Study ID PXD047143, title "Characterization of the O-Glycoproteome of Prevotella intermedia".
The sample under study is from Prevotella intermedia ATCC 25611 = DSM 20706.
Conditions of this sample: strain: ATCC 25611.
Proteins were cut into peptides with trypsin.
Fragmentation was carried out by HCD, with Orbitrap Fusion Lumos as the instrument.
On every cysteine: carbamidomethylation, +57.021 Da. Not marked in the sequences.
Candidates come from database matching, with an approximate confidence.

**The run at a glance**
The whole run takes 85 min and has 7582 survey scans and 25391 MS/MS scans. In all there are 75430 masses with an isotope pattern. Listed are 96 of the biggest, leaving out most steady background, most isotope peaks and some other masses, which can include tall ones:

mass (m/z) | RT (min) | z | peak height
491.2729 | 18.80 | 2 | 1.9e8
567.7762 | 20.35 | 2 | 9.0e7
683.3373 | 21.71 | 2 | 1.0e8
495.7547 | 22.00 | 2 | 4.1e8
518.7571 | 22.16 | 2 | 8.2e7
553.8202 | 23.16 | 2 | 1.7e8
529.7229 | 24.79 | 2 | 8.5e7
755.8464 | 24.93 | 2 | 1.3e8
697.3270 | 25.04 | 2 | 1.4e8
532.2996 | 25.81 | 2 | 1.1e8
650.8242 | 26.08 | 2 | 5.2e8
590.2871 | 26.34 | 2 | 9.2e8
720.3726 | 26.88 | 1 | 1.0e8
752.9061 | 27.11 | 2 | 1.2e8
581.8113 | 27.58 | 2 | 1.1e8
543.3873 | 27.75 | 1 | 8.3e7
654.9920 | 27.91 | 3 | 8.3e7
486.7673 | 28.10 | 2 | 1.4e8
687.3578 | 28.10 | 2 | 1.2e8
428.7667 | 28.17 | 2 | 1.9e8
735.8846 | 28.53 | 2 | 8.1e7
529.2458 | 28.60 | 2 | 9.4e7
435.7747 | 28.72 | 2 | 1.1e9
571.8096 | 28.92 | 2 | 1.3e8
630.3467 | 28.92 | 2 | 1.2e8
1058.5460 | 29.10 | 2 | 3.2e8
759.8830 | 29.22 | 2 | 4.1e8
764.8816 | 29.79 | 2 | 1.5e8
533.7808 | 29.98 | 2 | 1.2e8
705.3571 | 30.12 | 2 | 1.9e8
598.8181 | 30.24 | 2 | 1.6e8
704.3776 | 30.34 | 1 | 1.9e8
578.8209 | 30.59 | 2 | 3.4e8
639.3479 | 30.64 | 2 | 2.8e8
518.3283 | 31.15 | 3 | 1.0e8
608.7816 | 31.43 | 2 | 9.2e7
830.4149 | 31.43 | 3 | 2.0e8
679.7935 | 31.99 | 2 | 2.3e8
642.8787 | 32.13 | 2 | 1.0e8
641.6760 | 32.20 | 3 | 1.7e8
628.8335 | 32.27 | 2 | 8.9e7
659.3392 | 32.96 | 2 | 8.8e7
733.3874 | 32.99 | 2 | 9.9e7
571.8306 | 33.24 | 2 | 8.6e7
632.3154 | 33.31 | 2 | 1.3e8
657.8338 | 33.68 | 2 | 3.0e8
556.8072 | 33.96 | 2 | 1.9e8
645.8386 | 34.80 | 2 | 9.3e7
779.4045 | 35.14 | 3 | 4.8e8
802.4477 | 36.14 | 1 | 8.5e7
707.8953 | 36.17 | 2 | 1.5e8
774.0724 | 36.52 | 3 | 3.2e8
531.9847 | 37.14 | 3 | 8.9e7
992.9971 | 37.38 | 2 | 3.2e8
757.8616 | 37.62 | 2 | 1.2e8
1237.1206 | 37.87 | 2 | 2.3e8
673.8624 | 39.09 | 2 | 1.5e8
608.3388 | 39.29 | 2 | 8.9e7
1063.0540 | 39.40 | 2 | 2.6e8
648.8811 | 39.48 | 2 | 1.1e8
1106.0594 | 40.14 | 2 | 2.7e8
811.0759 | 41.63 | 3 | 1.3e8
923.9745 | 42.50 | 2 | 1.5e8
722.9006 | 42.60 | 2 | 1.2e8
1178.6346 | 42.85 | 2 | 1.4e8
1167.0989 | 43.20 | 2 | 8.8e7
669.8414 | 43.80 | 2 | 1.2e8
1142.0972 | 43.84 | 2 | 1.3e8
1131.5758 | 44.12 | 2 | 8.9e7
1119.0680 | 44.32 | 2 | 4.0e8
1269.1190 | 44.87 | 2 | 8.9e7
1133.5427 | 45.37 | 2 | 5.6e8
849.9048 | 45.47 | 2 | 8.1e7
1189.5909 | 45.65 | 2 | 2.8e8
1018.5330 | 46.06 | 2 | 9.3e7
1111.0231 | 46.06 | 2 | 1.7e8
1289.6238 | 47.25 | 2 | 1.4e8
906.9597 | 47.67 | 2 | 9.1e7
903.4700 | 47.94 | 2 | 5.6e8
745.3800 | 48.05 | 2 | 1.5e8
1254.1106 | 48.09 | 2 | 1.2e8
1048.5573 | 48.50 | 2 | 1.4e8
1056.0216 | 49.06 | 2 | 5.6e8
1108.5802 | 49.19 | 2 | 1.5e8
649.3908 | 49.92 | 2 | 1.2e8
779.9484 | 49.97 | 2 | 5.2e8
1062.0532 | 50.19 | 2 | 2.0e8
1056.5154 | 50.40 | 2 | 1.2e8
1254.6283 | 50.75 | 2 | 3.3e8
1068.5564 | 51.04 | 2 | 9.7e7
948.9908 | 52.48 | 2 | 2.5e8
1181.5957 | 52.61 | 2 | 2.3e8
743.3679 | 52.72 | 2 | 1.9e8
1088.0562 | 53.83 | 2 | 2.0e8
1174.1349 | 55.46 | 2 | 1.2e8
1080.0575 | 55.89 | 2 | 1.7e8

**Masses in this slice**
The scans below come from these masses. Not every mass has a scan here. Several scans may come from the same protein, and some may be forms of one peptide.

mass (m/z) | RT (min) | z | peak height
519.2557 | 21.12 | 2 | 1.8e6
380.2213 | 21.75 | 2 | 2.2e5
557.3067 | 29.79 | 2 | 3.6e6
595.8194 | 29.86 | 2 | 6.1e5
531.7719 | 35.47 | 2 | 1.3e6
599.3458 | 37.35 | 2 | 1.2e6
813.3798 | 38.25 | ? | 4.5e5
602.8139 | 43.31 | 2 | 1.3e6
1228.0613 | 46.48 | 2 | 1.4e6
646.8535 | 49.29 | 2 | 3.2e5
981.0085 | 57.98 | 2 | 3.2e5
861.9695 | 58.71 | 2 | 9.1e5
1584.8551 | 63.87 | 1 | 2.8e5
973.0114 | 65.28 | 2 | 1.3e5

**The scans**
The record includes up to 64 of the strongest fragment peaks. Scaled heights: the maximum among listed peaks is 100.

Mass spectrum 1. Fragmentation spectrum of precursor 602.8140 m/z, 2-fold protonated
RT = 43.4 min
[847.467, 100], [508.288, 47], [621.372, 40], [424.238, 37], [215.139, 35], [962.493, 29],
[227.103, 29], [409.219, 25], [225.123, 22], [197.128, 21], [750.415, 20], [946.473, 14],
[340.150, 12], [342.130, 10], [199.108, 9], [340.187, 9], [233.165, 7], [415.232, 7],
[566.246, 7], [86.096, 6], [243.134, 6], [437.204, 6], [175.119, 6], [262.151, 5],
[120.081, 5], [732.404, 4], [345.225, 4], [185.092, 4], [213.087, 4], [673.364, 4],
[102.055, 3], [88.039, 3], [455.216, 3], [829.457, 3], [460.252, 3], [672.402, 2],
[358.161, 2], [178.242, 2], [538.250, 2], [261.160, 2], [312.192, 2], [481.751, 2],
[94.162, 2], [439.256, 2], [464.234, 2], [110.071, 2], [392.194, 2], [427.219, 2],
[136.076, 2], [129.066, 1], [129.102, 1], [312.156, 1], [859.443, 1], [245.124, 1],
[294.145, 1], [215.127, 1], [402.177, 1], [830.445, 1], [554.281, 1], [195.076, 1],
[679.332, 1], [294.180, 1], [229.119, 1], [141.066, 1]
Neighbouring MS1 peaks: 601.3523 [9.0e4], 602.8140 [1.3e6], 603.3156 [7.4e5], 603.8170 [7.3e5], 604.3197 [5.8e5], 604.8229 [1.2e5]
Annotated peaks: {"y1 +R": 175.119, "y2 +S": 262.151, "y3 +F": 409.219, "y4 +V": 508.288, "y5 +I": 621.372, "y6 +E": 750.415, "y7 +P": 847.467, "y7++": 424.238, "y8 +D": 962.493, "y8++": 481.751, "b2 +EL": 243.134, "b3 +D": 358.161, "b4 +P": 455.216, "y2-NH3": 245.124, "y3-NH3": 392.194, "y6-H2O": 732.404, "y7-H2O": 829.457, "y7-NH3": 830.445, "y7-H2O++": 415.232, "b2-H2O": 225.123, "b3-H2O": 340.150, "b4-H2O": 437.204, "b5-H2O": 566.246, "b6-H2O": 679.332, "a1": 102.055, "a2": 215.139, "a4": 427.219, "DP-CO internal": 185.092, "PE-CO internal": 199.108, "DP internal": 213.087, "PE internal": 227.103, "LD internal": 229.119, "PEI internal": 340.187, "DPE internal": 342.130, "PEIV internal": 439.256, "Imm-L/I": 86.096, "Imm-D": 88.039, "Imm-F": 120.081}
First choice: ELDPEIVFSR
Probability correct: 99%
From: HD domain-containing protein (PIOMA14_I_0552, A0A0S3UHQ4)

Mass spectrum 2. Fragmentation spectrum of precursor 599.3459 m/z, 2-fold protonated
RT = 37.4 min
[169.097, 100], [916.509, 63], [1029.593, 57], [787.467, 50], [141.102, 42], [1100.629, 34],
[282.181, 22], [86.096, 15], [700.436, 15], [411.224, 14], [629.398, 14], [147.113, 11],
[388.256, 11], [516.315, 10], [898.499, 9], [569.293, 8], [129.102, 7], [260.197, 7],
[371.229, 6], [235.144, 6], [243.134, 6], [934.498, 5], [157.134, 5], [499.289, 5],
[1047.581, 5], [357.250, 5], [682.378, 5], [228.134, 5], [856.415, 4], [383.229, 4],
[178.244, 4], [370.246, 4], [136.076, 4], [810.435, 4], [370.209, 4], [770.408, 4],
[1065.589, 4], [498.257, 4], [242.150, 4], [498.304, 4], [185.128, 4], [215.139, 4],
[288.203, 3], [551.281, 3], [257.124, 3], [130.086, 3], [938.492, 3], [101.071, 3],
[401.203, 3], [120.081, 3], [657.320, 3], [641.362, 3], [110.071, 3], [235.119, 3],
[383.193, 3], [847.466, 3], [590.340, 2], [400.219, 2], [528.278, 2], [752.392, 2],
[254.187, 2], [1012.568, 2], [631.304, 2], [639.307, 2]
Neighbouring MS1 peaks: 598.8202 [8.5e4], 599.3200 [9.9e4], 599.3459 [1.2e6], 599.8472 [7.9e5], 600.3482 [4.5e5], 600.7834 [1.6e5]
Annotated peaks: {"y1 +K": 147.113, "y2 +L": 260.197, "y3 +Q": 388.256, "y4 +Q": 516.315, "y5 +L": 629.398, "y6 +A": 700.436, "y7 +S": 787.467, "y8 +E": 916.509, "y9 +I": 1029.593, "y10 +A": 1100.629, "b2 +PA": 169.097, "b3 +I": 282.181, "b4 +E": 411.224, "b5 +S": 498.257, "b6 +A": 569.293, "b7 +L": 682.378, "b8 +Q": 810.435, "b9 +Q": 938.492, "y1-H2O": 129.102, "y1-NH3": 130.086, "y3-H2O": 370.246, "y3-NH3": 371.229, "y4-H2O": 498.304, "y4-NH3": 499.289, "y8-H2O": 898.499, "y9-NH3": 1012.568, "b6-H2O": 551.281, "a2": 141.102, "a3": 254.187, "a4": 383.229, "p-H2O++": 590.340, "AI-CO internal": 157.134, "AI internal": 185.128, "IE-CO internal": 215.139, "LQ internal": 242.150, "IE internal": 243.134, "QQ internal": 257.124, "LQQ internal": 370.209, "SALQ internal": 400.219, "AIES internal": 401.203, "Imm-L/I": 86.096, "Imm-Q": 101.071}
First choice: PAIESALQQLK
Probability correct: 99%
From: Chaperone protein DnaK (dnaK, A0A2M8M852)

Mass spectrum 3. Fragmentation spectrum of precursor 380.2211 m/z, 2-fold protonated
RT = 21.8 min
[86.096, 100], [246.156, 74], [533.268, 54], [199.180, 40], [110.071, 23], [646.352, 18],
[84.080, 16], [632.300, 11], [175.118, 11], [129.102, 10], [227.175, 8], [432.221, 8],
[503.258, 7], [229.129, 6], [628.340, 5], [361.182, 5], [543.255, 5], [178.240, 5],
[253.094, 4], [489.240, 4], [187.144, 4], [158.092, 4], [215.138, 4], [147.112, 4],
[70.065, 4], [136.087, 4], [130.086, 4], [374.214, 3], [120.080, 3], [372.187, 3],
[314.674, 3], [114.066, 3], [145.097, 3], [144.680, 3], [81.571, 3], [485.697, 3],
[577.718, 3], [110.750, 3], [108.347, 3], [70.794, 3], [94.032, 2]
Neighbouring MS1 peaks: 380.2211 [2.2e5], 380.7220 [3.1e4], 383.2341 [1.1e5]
Annotated peaks: {"y1 +R": 175.118, "y2 +A": 246.156, "y3 +D": 361.182, "y4 +A": 432.221, "y5 +T": 533.268, "y6 +L": 646.352, "b2 +IL": 227.175, "y1-NH3": 158.092, "y2-NH3": 229.129, "y6-H2O": 628.340, "y6-H2O++": 314.674, "a2": 199.180, "LT-CO internal": 187.144, "LT internal": 215.138, "Imm-L/I": 86.096}
First choice: ILTADAR
Probability correct: 99%
From: HD domain-containing protein (PIOMA14_I_0552, A0A0S3UHQ4)

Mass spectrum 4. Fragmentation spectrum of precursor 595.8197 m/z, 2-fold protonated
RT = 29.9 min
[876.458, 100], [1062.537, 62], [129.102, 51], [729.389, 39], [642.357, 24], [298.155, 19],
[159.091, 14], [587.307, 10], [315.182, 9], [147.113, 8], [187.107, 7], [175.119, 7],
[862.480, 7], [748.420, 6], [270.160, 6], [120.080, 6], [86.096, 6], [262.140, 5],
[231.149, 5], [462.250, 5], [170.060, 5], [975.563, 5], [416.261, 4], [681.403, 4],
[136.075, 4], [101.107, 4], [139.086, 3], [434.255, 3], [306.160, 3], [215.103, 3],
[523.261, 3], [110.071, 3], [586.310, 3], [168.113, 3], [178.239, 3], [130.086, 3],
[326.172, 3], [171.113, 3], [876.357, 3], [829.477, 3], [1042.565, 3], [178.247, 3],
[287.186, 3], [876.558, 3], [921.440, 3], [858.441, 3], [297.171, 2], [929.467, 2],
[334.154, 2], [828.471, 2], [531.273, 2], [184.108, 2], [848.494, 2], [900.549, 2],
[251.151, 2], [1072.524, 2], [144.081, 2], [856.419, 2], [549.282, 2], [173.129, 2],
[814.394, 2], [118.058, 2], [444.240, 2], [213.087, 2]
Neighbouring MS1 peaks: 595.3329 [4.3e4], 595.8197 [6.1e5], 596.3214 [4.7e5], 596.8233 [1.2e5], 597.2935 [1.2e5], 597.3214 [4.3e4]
Annotated peaks: {"y1 +R": 175.119, "y3 +QI": 416.261, "y5 +PE": 642.357, "y6 +S": 729.389, "y7 +F": 876.458, "y8 +W": 1062.537, "b2 +KW": 315.182, "b3 +F": 462.250, "b4 +S": 549.282, "y7-H2O": 858.441, "y8-NH3++": 523.261, "b2-H2O": 297.171, "b2-NH3": 298.155, "b3-H2O": 444.240, "b4-H2O": 531.273, "a1": 101.107, "a2": 287.186, "a3": 434.255, "p-NH3++": 587.307, "WF-CO internal": 306.160, "WF internal": 334.154, "Imm-L/I": 86.096, "Imm-F": 120.080, "Imm-W": 159.091}
First choice: KWFSPEQIR
Probability correct: 99%
From: HD domain-containing protein (PIOMA14_I_0552, A0A0S3UHQ4)

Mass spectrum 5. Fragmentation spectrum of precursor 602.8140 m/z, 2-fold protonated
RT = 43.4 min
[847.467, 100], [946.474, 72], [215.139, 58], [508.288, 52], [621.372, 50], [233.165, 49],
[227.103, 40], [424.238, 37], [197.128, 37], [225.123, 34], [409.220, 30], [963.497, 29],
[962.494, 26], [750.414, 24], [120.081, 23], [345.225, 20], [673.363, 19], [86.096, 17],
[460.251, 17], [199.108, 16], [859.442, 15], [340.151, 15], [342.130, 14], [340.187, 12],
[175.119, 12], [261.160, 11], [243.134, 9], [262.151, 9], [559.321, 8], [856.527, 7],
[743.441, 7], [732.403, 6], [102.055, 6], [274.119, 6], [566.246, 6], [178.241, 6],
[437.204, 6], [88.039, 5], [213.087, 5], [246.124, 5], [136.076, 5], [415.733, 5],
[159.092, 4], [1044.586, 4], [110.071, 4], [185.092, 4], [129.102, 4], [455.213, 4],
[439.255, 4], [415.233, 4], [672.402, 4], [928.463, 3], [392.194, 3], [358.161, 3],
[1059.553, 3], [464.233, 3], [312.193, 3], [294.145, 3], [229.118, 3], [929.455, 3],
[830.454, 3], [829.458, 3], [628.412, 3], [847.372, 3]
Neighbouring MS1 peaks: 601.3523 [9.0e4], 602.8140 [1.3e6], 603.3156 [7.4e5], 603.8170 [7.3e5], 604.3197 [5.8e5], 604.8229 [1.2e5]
Same precursor as scan 1 and at about the same time. The peaks in common include that scan's y2, y3, y4, y5, y6, y7, y7++ and y8.
Annotated peaks: {"y1 +R": 175.119, "y2 +S": 262.151, "y3 +F": 409.220, "y4 +V": 508.288, "y5 +I": 621.372, "y6 +E": 750.414, "y7 +P": 847.467, "y7++": 424.238, "y8 +D": 962.494, "b2 +EL": 243.134, "b3 +D": 358.161, "b4 +P": 455.213, "y3-NH3": 392.194, "y6-H2O": 732.403, "y7-H2O": 829.458, "y7-H2O++": 415.233, "b2-H2O": 225.123, "b3-H2O": 340.151, "b4-H2O": 437.204, "b5-H2O": 566.246, "a1": 102.055, "a2": 215.139, "DP-CO internal": 185.092, "PE-CO internal": 199.108, "DP internal": 213.087, "PE internal": 227.103, "LD internal": 229.118, "PEI internal": 340.187, "DPE internal": 342.130, "PEIV internal": 439.255, "Imm-L/I": 86.096, "Imm-D": 88.039, "Imm-F": 120.081, "y7-H2O isotope": 830.454, "y8 isotope": 963.497}
First choice: ELDPEIVFSR
Probability correct: 99%
From: HD domain-containing protein (PIOMA14_I_0552, A0A0S3UHQ4)

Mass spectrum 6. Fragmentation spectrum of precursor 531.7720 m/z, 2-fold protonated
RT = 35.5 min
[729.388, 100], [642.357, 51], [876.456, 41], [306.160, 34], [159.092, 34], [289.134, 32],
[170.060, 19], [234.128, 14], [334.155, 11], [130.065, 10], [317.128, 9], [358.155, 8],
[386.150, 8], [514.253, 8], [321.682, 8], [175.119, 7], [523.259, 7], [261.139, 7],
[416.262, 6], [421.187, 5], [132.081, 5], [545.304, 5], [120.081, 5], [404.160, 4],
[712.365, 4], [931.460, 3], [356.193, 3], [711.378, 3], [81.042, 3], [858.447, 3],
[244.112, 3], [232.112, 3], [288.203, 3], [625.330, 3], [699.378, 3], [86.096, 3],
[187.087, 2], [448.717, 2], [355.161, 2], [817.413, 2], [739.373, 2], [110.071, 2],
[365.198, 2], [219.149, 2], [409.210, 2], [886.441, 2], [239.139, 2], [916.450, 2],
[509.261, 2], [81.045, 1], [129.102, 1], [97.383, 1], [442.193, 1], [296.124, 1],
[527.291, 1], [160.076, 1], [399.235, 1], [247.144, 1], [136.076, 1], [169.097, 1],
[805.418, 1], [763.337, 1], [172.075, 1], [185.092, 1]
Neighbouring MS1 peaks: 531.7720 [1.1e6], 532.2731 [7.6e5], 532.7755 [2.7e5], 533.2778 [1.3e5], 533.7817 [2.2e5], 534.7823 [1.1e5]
Against scan 4, the neutral mass is about 128.10 Da lighter. Recurring here: scan 4's y1, y3, y5, y6 and y7. Moved by the same mass: that scan's b3 to 334.155 (b2 here), b4 to 421.187 (b3 here).
Annotated peaks: {"y1 +R": 175.119, "y2 +I": 288.203, "y3 +Q": 416.262, "y4 +E": 545.304, "y5 +P": 642.357, "y5++": 321.682, "y6 +S": 729.388, "y6++": 365.198, "y7 +F": 876.456, "b2 +WF": 334.155, "b3 +S": 421.187, "y3-NH3": 399.235, "y4-H2O": 527.291, "y5-NH3": 625.330, "y6-H2O": 711.378, "y6-NH3": 712.365, "y6-H2O++": 356.193, "y7-H2O": 858.447, "a2": 306.160, "p-NH3++": 523.259, "SP internal": 185.092, "PEQ internal": 355.161, "SPEQ internal": 442.193, "Imm-L/I": 86.096, "Imm-F": 120.081, "Imm-W": 159.092}
First choice: WFSPEQIR
Probability correct: 99%
From: HD domain-containing protein (PIOMA14_I_0552, A0A0S3UHQ4)

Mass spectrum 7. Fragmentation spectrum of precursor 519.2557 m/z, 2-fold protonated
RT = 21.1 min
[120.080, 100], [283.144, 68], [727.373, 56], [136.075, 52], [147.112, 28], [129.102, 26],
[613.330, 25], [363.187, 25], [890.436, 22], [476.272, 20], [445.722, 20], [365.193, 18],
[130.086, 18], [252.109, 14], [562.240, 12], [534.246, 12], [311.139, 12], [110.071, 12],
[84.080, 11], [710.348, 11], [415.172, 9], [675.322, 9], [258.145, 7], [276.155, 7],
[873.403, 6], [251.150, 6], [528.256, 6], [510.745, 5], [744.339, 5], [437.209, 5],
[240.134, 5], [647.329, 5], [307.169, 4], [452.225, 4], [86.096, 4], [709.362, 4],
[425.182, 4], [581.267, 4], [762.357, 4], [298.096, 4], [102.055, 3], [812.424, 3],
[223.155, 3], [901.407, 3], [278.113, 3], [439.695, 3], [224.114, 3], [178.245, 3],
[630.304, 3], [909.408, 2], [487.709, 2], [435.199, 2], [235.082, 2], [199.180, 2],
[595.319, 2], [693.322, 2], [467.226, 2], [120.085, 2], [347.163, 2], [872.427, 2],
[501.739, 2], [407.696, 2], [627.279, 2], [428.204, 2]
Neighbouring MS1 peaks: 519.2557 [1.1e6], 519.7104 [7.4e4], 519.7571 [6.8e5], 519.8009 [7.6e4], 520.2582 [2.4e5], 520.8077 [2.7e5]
Annotated peaks: {"y1 +K": 147.112, "y2 +E": 276.155, "y3 +S": 363.187, "y4 +I": 476.272, "y5 +H": 613.330, "y5++": 307.169, "y6 +N": 727.373, "y7 +Y": 890.436, "y7++": 445.722, "b2 +FY": 311.139, "b3 +N": 425.182, "b4 +H": 562.240, "b5 +I": 675.322, "b6 +S": 762.357, "y1-H2O": 129.102, "y1-NH3": 130.086, "y2-H2O": 258.145, "y5-H2O": 595.319, "y6-H2O": 709.362, "y6-NH3": 710.348, "y7-H2O": 872.427, "y7-NH3++": 437.209, "b6-H2O": 744.339, "a2": 283.144, "a4": 534.246, "a5": 647.329, "p-NH3++": 510.745, "HI-CO internal": 223.155, "NH-CO internal": 224.114, "HI internal": 251.150, "NH internal": 252.109, "YN internal": 278.113, "NHI internal": 365.193, "YNH internal": 415.172, "NHIS internal": 452.225, "HISE internal": 467.226, "YNHI internal": 528.256, "Imm-K-NH3": 84.080, "Imm-L/I": 86.096, "Imm-E": 102.055, "Imm-H": 110.071, "Imm-F": 120.080, "Imm-Y": 136.075}
First choice: FYNHISEK
Probability correct: 99%
From: HD domain-containing protein (PIOMA14_I_0552, A0A0S3UHQ4)

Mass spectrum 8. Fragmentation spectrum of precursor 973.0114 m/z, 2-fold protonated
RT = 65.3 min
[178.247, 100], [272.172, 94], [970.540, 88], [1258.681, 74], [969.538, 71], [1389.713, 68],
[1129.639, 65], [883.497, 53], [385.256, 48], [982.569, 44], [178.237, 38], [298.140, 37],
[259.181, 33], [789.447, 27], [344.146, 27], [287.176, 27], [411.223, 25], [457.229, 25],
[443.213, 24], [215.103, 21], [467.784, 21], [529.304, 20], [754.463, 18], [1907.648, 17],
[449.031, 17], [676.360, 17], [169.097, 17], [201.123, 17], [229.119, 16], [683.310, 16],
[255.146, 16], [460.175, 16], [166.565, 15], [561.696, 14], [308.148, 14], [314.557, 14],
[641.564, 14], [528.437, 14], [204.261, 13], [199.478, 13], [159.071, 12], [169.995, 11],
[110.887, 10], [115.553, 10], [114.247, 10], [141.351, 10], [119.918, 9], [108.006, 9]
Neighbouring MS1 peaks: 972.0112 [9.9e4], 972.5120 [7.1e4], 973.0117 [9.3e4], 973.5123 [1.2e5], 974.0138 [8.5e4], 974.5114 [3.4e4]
Annotated peaks: {"y2 +PR": 272.172, "y3 +L": 385.256, "y6 +QQI": 754.463, "y7 +E": 883.497, "y8 +V": 982.569, "y9 +F": 1129.639, "y10 +E": 1258.681, "y11 +M": 1389.713, "b2 +VD": 215.103, "b4 +LD": 443.213, "y2-NH3": 255.146, "DLD internal": 344.146, "DLDL internal": 457.229}
First choice: VDLDLMEFVEQQILPR
Probability correct: 99%
From: HD domain-containing protein (PIOMA14_I_0552, A0A0S3UHQ4)

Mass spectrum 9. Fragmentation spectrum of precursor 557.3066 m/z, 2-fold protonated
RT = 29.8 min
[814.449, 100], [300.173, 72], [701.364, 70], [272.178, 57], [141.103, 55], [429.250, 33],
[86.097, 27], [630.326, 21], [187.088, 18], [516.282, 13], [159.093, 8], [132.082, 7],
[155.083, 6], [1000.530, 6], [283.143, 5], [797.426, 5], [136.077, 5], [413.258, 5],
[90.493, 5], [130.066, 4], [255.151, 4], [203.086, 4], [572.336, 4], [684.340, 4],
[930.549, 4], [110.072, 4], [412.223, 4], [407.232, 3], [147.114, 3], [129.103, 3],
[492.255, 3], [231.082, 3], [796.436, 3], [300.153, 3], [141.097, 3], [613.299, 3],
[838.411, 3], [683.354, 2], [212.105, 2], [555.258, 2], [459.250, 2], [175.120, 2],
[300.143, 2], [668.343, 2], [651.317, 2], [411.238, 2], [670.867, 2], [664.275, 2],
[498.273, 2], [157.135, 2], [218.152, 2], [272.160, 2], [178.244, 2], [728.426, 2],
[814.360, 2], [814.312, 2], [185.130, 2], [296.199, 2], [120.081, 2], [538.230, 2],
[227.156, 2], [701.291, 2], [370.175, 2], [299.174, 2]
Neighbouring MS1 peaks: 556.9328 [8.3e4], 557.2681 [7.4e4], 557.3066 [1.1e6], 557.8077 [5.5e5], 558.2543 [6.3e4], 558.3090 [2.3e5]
Annotated peaks: {"y1 +K": 147.114, "y2 +A": 218.152, "y4 +PN": 429.250, "y5 +S": 516.282, "y6 +N": 630.326, "y7 +A": 701.364, "y8 +I": 814.449, "y9 +W": 1000.530, "b2 +LW": 300.173, "b3 +I": 413.258, "y1-H2O": 129.103, "y4-H2O": 411.238, "y4-NH3": 412.223, "y5-H2O": 498.273, "y6-NH3": 613.299, "y7-H2O": 683.354, "y7-NH3": 684.340, "y8-H2O": 796.436, "y8-NH3": 797.426, "y9-NH3++": 492.255, "b6-NH3": 668.343, "a2": 272.178, "IA-CO internal": 157.135, "IA internal": 185.130, "PN internal": 212.105, "PNA internal": 283.143, "IAN internal": 299.174, "ANSP internal": 370.175, "Imm-L/I": 86.097, "Imm-W": 159.093}
First choice: LWIANSPNAK
Probability correct: 99%
From: HD domain-containing protein (PIOMA14_I_0552, A0A0S3UHQ4)

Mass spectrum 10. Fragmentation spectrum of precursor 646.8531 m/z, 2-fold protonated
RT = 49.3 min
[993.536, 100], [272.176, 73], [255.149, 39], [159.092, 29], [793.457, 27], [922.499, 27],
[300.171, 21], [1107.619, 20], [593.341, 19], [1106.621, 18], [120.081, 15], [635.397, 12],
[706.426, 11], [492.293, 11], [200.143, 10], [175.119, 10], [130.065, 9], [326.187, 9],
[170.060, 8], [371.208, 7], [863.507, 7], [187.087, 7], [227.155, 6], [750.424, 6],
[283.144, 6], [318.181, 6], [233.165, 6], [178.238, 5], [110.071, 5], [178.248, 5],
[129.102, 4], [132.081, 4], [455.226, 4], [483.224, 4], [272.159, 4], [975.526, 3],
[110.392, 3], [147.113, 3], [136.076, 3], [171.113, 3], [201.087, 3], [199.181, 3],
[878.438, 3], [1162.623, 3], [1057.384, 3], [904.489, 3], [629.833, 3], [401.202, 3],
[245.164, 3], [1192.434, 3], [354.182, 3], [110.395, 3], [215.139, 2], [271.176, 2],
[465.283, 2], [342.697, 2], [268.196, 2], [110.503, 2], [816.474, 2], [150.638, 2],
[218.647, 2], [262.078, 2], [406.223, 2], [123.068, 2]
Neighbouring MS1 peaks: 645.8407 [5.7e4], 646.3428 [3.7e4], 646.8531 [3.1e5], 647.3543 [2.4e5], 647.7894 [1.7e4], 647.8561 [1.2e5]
Annotated peaks: {"y1 +R": 175.119, "y4 +GFI": 492.293, "y5 +T": 593.341, "y6 +L": 706.426, "y7 +S": 793.457, "y8 +E": 922.499, "y9 +A": 993.536, "y10 +L": 1106.621, "b2 +WL": 300.171, "b3 +A": 371.208, "y2-NH3": 271.176, "y8-H2O": 904.489, "y9-H2O": 975.526, "a2": 272.176, "AE internal": 201.087, "LT internal": 215.139, "LTG internal": 272.159, "GFI internal": 318.181, "LAES internal": 401.202, "Imm-F": 120.081, "Imm-W": 159.092, "y10 isotope": 1107.619}
First choice: WLAESLTGFIR
Probability correct: 99%
From: Phage tail protein (CTM59_10840, A0A2M8TIH2)

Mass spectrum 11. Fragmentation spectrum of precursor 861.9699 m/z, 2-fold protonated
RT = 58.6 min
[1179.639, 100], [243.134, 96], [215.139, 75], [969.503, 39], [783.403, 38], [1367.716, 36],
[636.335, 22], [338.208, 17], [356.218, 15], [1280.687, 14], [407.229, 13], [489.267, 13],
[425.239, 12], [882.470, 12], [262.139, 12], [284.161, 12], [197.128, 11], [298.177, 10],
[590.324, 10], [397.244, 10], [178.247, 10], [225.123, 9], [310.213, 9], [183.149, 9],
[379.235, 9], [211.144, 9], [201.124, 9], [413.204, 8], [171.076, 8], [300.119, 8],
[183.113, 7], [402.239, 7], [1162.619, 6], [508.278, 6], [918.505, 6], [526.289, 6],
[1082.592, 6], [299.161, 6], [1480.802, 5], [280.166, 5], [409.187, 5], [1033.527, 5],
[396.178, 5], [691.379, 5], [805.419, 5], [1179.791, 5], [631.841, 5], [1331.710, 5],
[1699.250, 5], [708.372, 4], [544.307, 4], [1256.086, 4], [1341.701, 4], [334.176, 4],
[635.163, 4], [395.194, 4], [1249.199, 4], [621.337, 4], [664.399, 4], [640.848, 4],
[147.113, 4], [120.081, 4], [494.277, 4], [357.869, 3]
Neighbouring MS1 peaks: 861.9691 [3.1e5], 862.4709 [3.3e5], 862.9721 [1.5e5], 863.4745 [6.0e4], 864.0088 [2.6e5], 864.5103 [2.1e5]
Annotated peaks: {"y1 +K": 147.113, "y2 +D": 262.139, "y4 +NI": 489.267, "y5 +F": 636.335, "y6 +F": 783.403, "y7 +V": 882.470, "y8 +S": 969.503, "y9 +I": 1082.592, "y10 +P": 1179.639, "y10++": 590.324, "y11 +T": 1280.687, "y11++": 640.848, "y12 +S": 1367.716, "y13 +I": 1480.802, "b2 +EL": 243.134, "b3 +I": 356.218, "y10-NH3": 1162.619, "y11-H2O++": 631.841, "b2-H2O": 225.123, "b3-H2O": 338.208, "b4-H2O": 425.239, "b5-H2O": 526.289, "a2": 215.139, "IS-H2O internal": 183.113, "PI-CO internal": 183.149, "IS internal": 201.124, "PI internal": 211.144, "PIS-H2O internal": 280.166, "PIS internal": 298.177, "SVF internal": 334.176, "PISV internal": 397.244, "FFN internal": 409.187, "PISVFF internal": 691.379, "Imm-F": 120.081}
First choice: ELISTPISVFFNIDK
Probability correct: 99%
From: Cell envelope biogenesis protein OmpA (CLI71_03595, A0A2A6EGI4)

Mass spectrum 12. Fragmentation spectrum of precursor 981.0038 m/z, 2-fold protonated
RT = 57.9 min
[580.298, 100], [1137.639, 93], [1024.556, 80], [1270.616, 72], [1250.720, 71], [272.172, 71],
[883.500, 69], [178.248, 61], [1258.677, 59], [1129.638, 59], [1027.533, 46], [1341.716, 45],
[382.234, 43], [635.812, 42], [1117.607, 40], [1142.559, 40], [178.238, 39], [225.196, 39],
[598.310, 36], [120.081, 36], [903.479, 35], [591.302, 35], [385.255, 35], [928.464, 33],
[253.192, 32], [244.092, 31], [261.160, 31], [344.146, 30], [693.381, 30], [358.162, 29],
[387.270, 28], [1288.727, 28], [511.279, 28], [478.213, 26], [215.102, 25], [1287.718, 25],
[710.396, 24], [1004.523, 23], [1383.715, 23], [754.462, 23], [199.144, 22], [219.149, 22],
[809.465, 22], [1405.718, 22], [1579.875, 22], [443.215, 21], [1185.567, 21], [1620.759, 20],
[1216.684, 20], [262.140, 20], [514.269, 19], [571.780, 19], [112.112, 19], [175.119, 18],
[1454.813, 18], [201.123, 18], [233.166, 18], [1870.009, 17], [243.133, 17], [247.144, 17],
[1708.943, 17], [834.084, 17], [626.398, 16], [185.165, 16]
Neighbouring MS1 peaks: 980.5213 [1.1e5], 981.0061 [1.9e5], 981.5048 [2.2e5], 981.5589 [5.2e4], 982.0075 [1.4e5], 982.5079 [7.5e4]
Relative to scan 8, the neutral mass is about 15.98 Da heavier. Shared peaks include scan 8's b2, b4, y2, y3, y6, y7, y9 and y10. Moved by the same mass: that scan's y11 to 1405.718.
Annotated peaks: {"y1 +R": 175.119, "y2 +P": 272.172, "y3 +L": 385.255, "y5 +QI": 626.398, "y6 +Q": 754.462, "y7 +E": 883.500, "y9 +FV": 1129.638, "y10 +E": 1258.677, "y11 +M(ox)": 1405.718, "b2 +VD": 215.102, "b4 +LD": 443.215, "y11-CH4SO": 1341.716, "DLD internal": 344.146, "Imm-F": 120.081}
First choice: VDLDLM(ox)EFVEQQILPR
Probability correct: 99%
From: HD domain-containing protein (PIOMA14_I_0552, A0A0S3UHQ4)
Likely interfering peptide: AMLEDIAVLTGGVVISEDK, 2+, precursor 980.52. Ions: y2 262.140, y4 478.213, y5 591.302, y9 903.479, y10 1004.523, y11 1117.607, y12 1216.684, y13 1287.718

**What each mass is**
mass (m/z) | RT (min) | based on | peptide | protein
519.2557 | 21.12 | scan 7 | FYNHISEK | HD domain-containing protein (A0A0S3UHQ4)
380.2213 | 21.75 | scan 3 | ILTADAR | HD domain-containing protein (A0A0S3UHQ4)
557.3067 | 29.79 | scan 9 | LWIANSPNAK | HD domain-containing protein (A0A0S3UHQ4)
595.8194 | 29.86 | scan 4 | KWFSPEQIR | HD domain-containing protein (A0A0S3UHQ4)
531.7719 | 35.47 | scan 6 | WFSPEQIR | HD domain-containing protein (A0A0S3UHQ4)
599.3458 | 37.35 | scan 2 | PAIESALQQLK | dnaK
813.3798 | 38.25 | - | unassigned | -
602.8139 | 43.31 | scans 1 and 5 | ELDPEIVFSR | HD domain-containing protein (A0A0S3UHQ4)
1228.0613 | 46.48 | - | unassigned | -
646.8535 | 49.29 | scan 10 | WLAESLTGFIR | Phage tail protein (A0A2M8TIH2)
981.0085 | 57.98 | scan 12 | VDLDLM(ox)EFVEQQILPR | HD domain-containing protein (A0A0S3UHQ4)
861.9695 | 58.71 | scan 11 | ELISTPISVFFNIDK | Cell envelope biogenesis protein OmpA (A0A2A6EGI4)
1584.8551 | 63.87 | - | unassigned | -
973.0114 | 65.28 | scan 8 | VDLDLMEFVEQQILPR | HD domain-containing protein (A0A0S3UHQ4)

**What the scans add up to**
- Scans 1, 3, 4, 5, 6, 7, 8, 9 and 12: 7 peptides of HD domain-containing protein (PIOMA14_I_0552, A0A0S3UHQ4). These scans cover residues 5-20, 79-85, 88-96, 127-136, 157-164 and 173-182 of its 217 residues.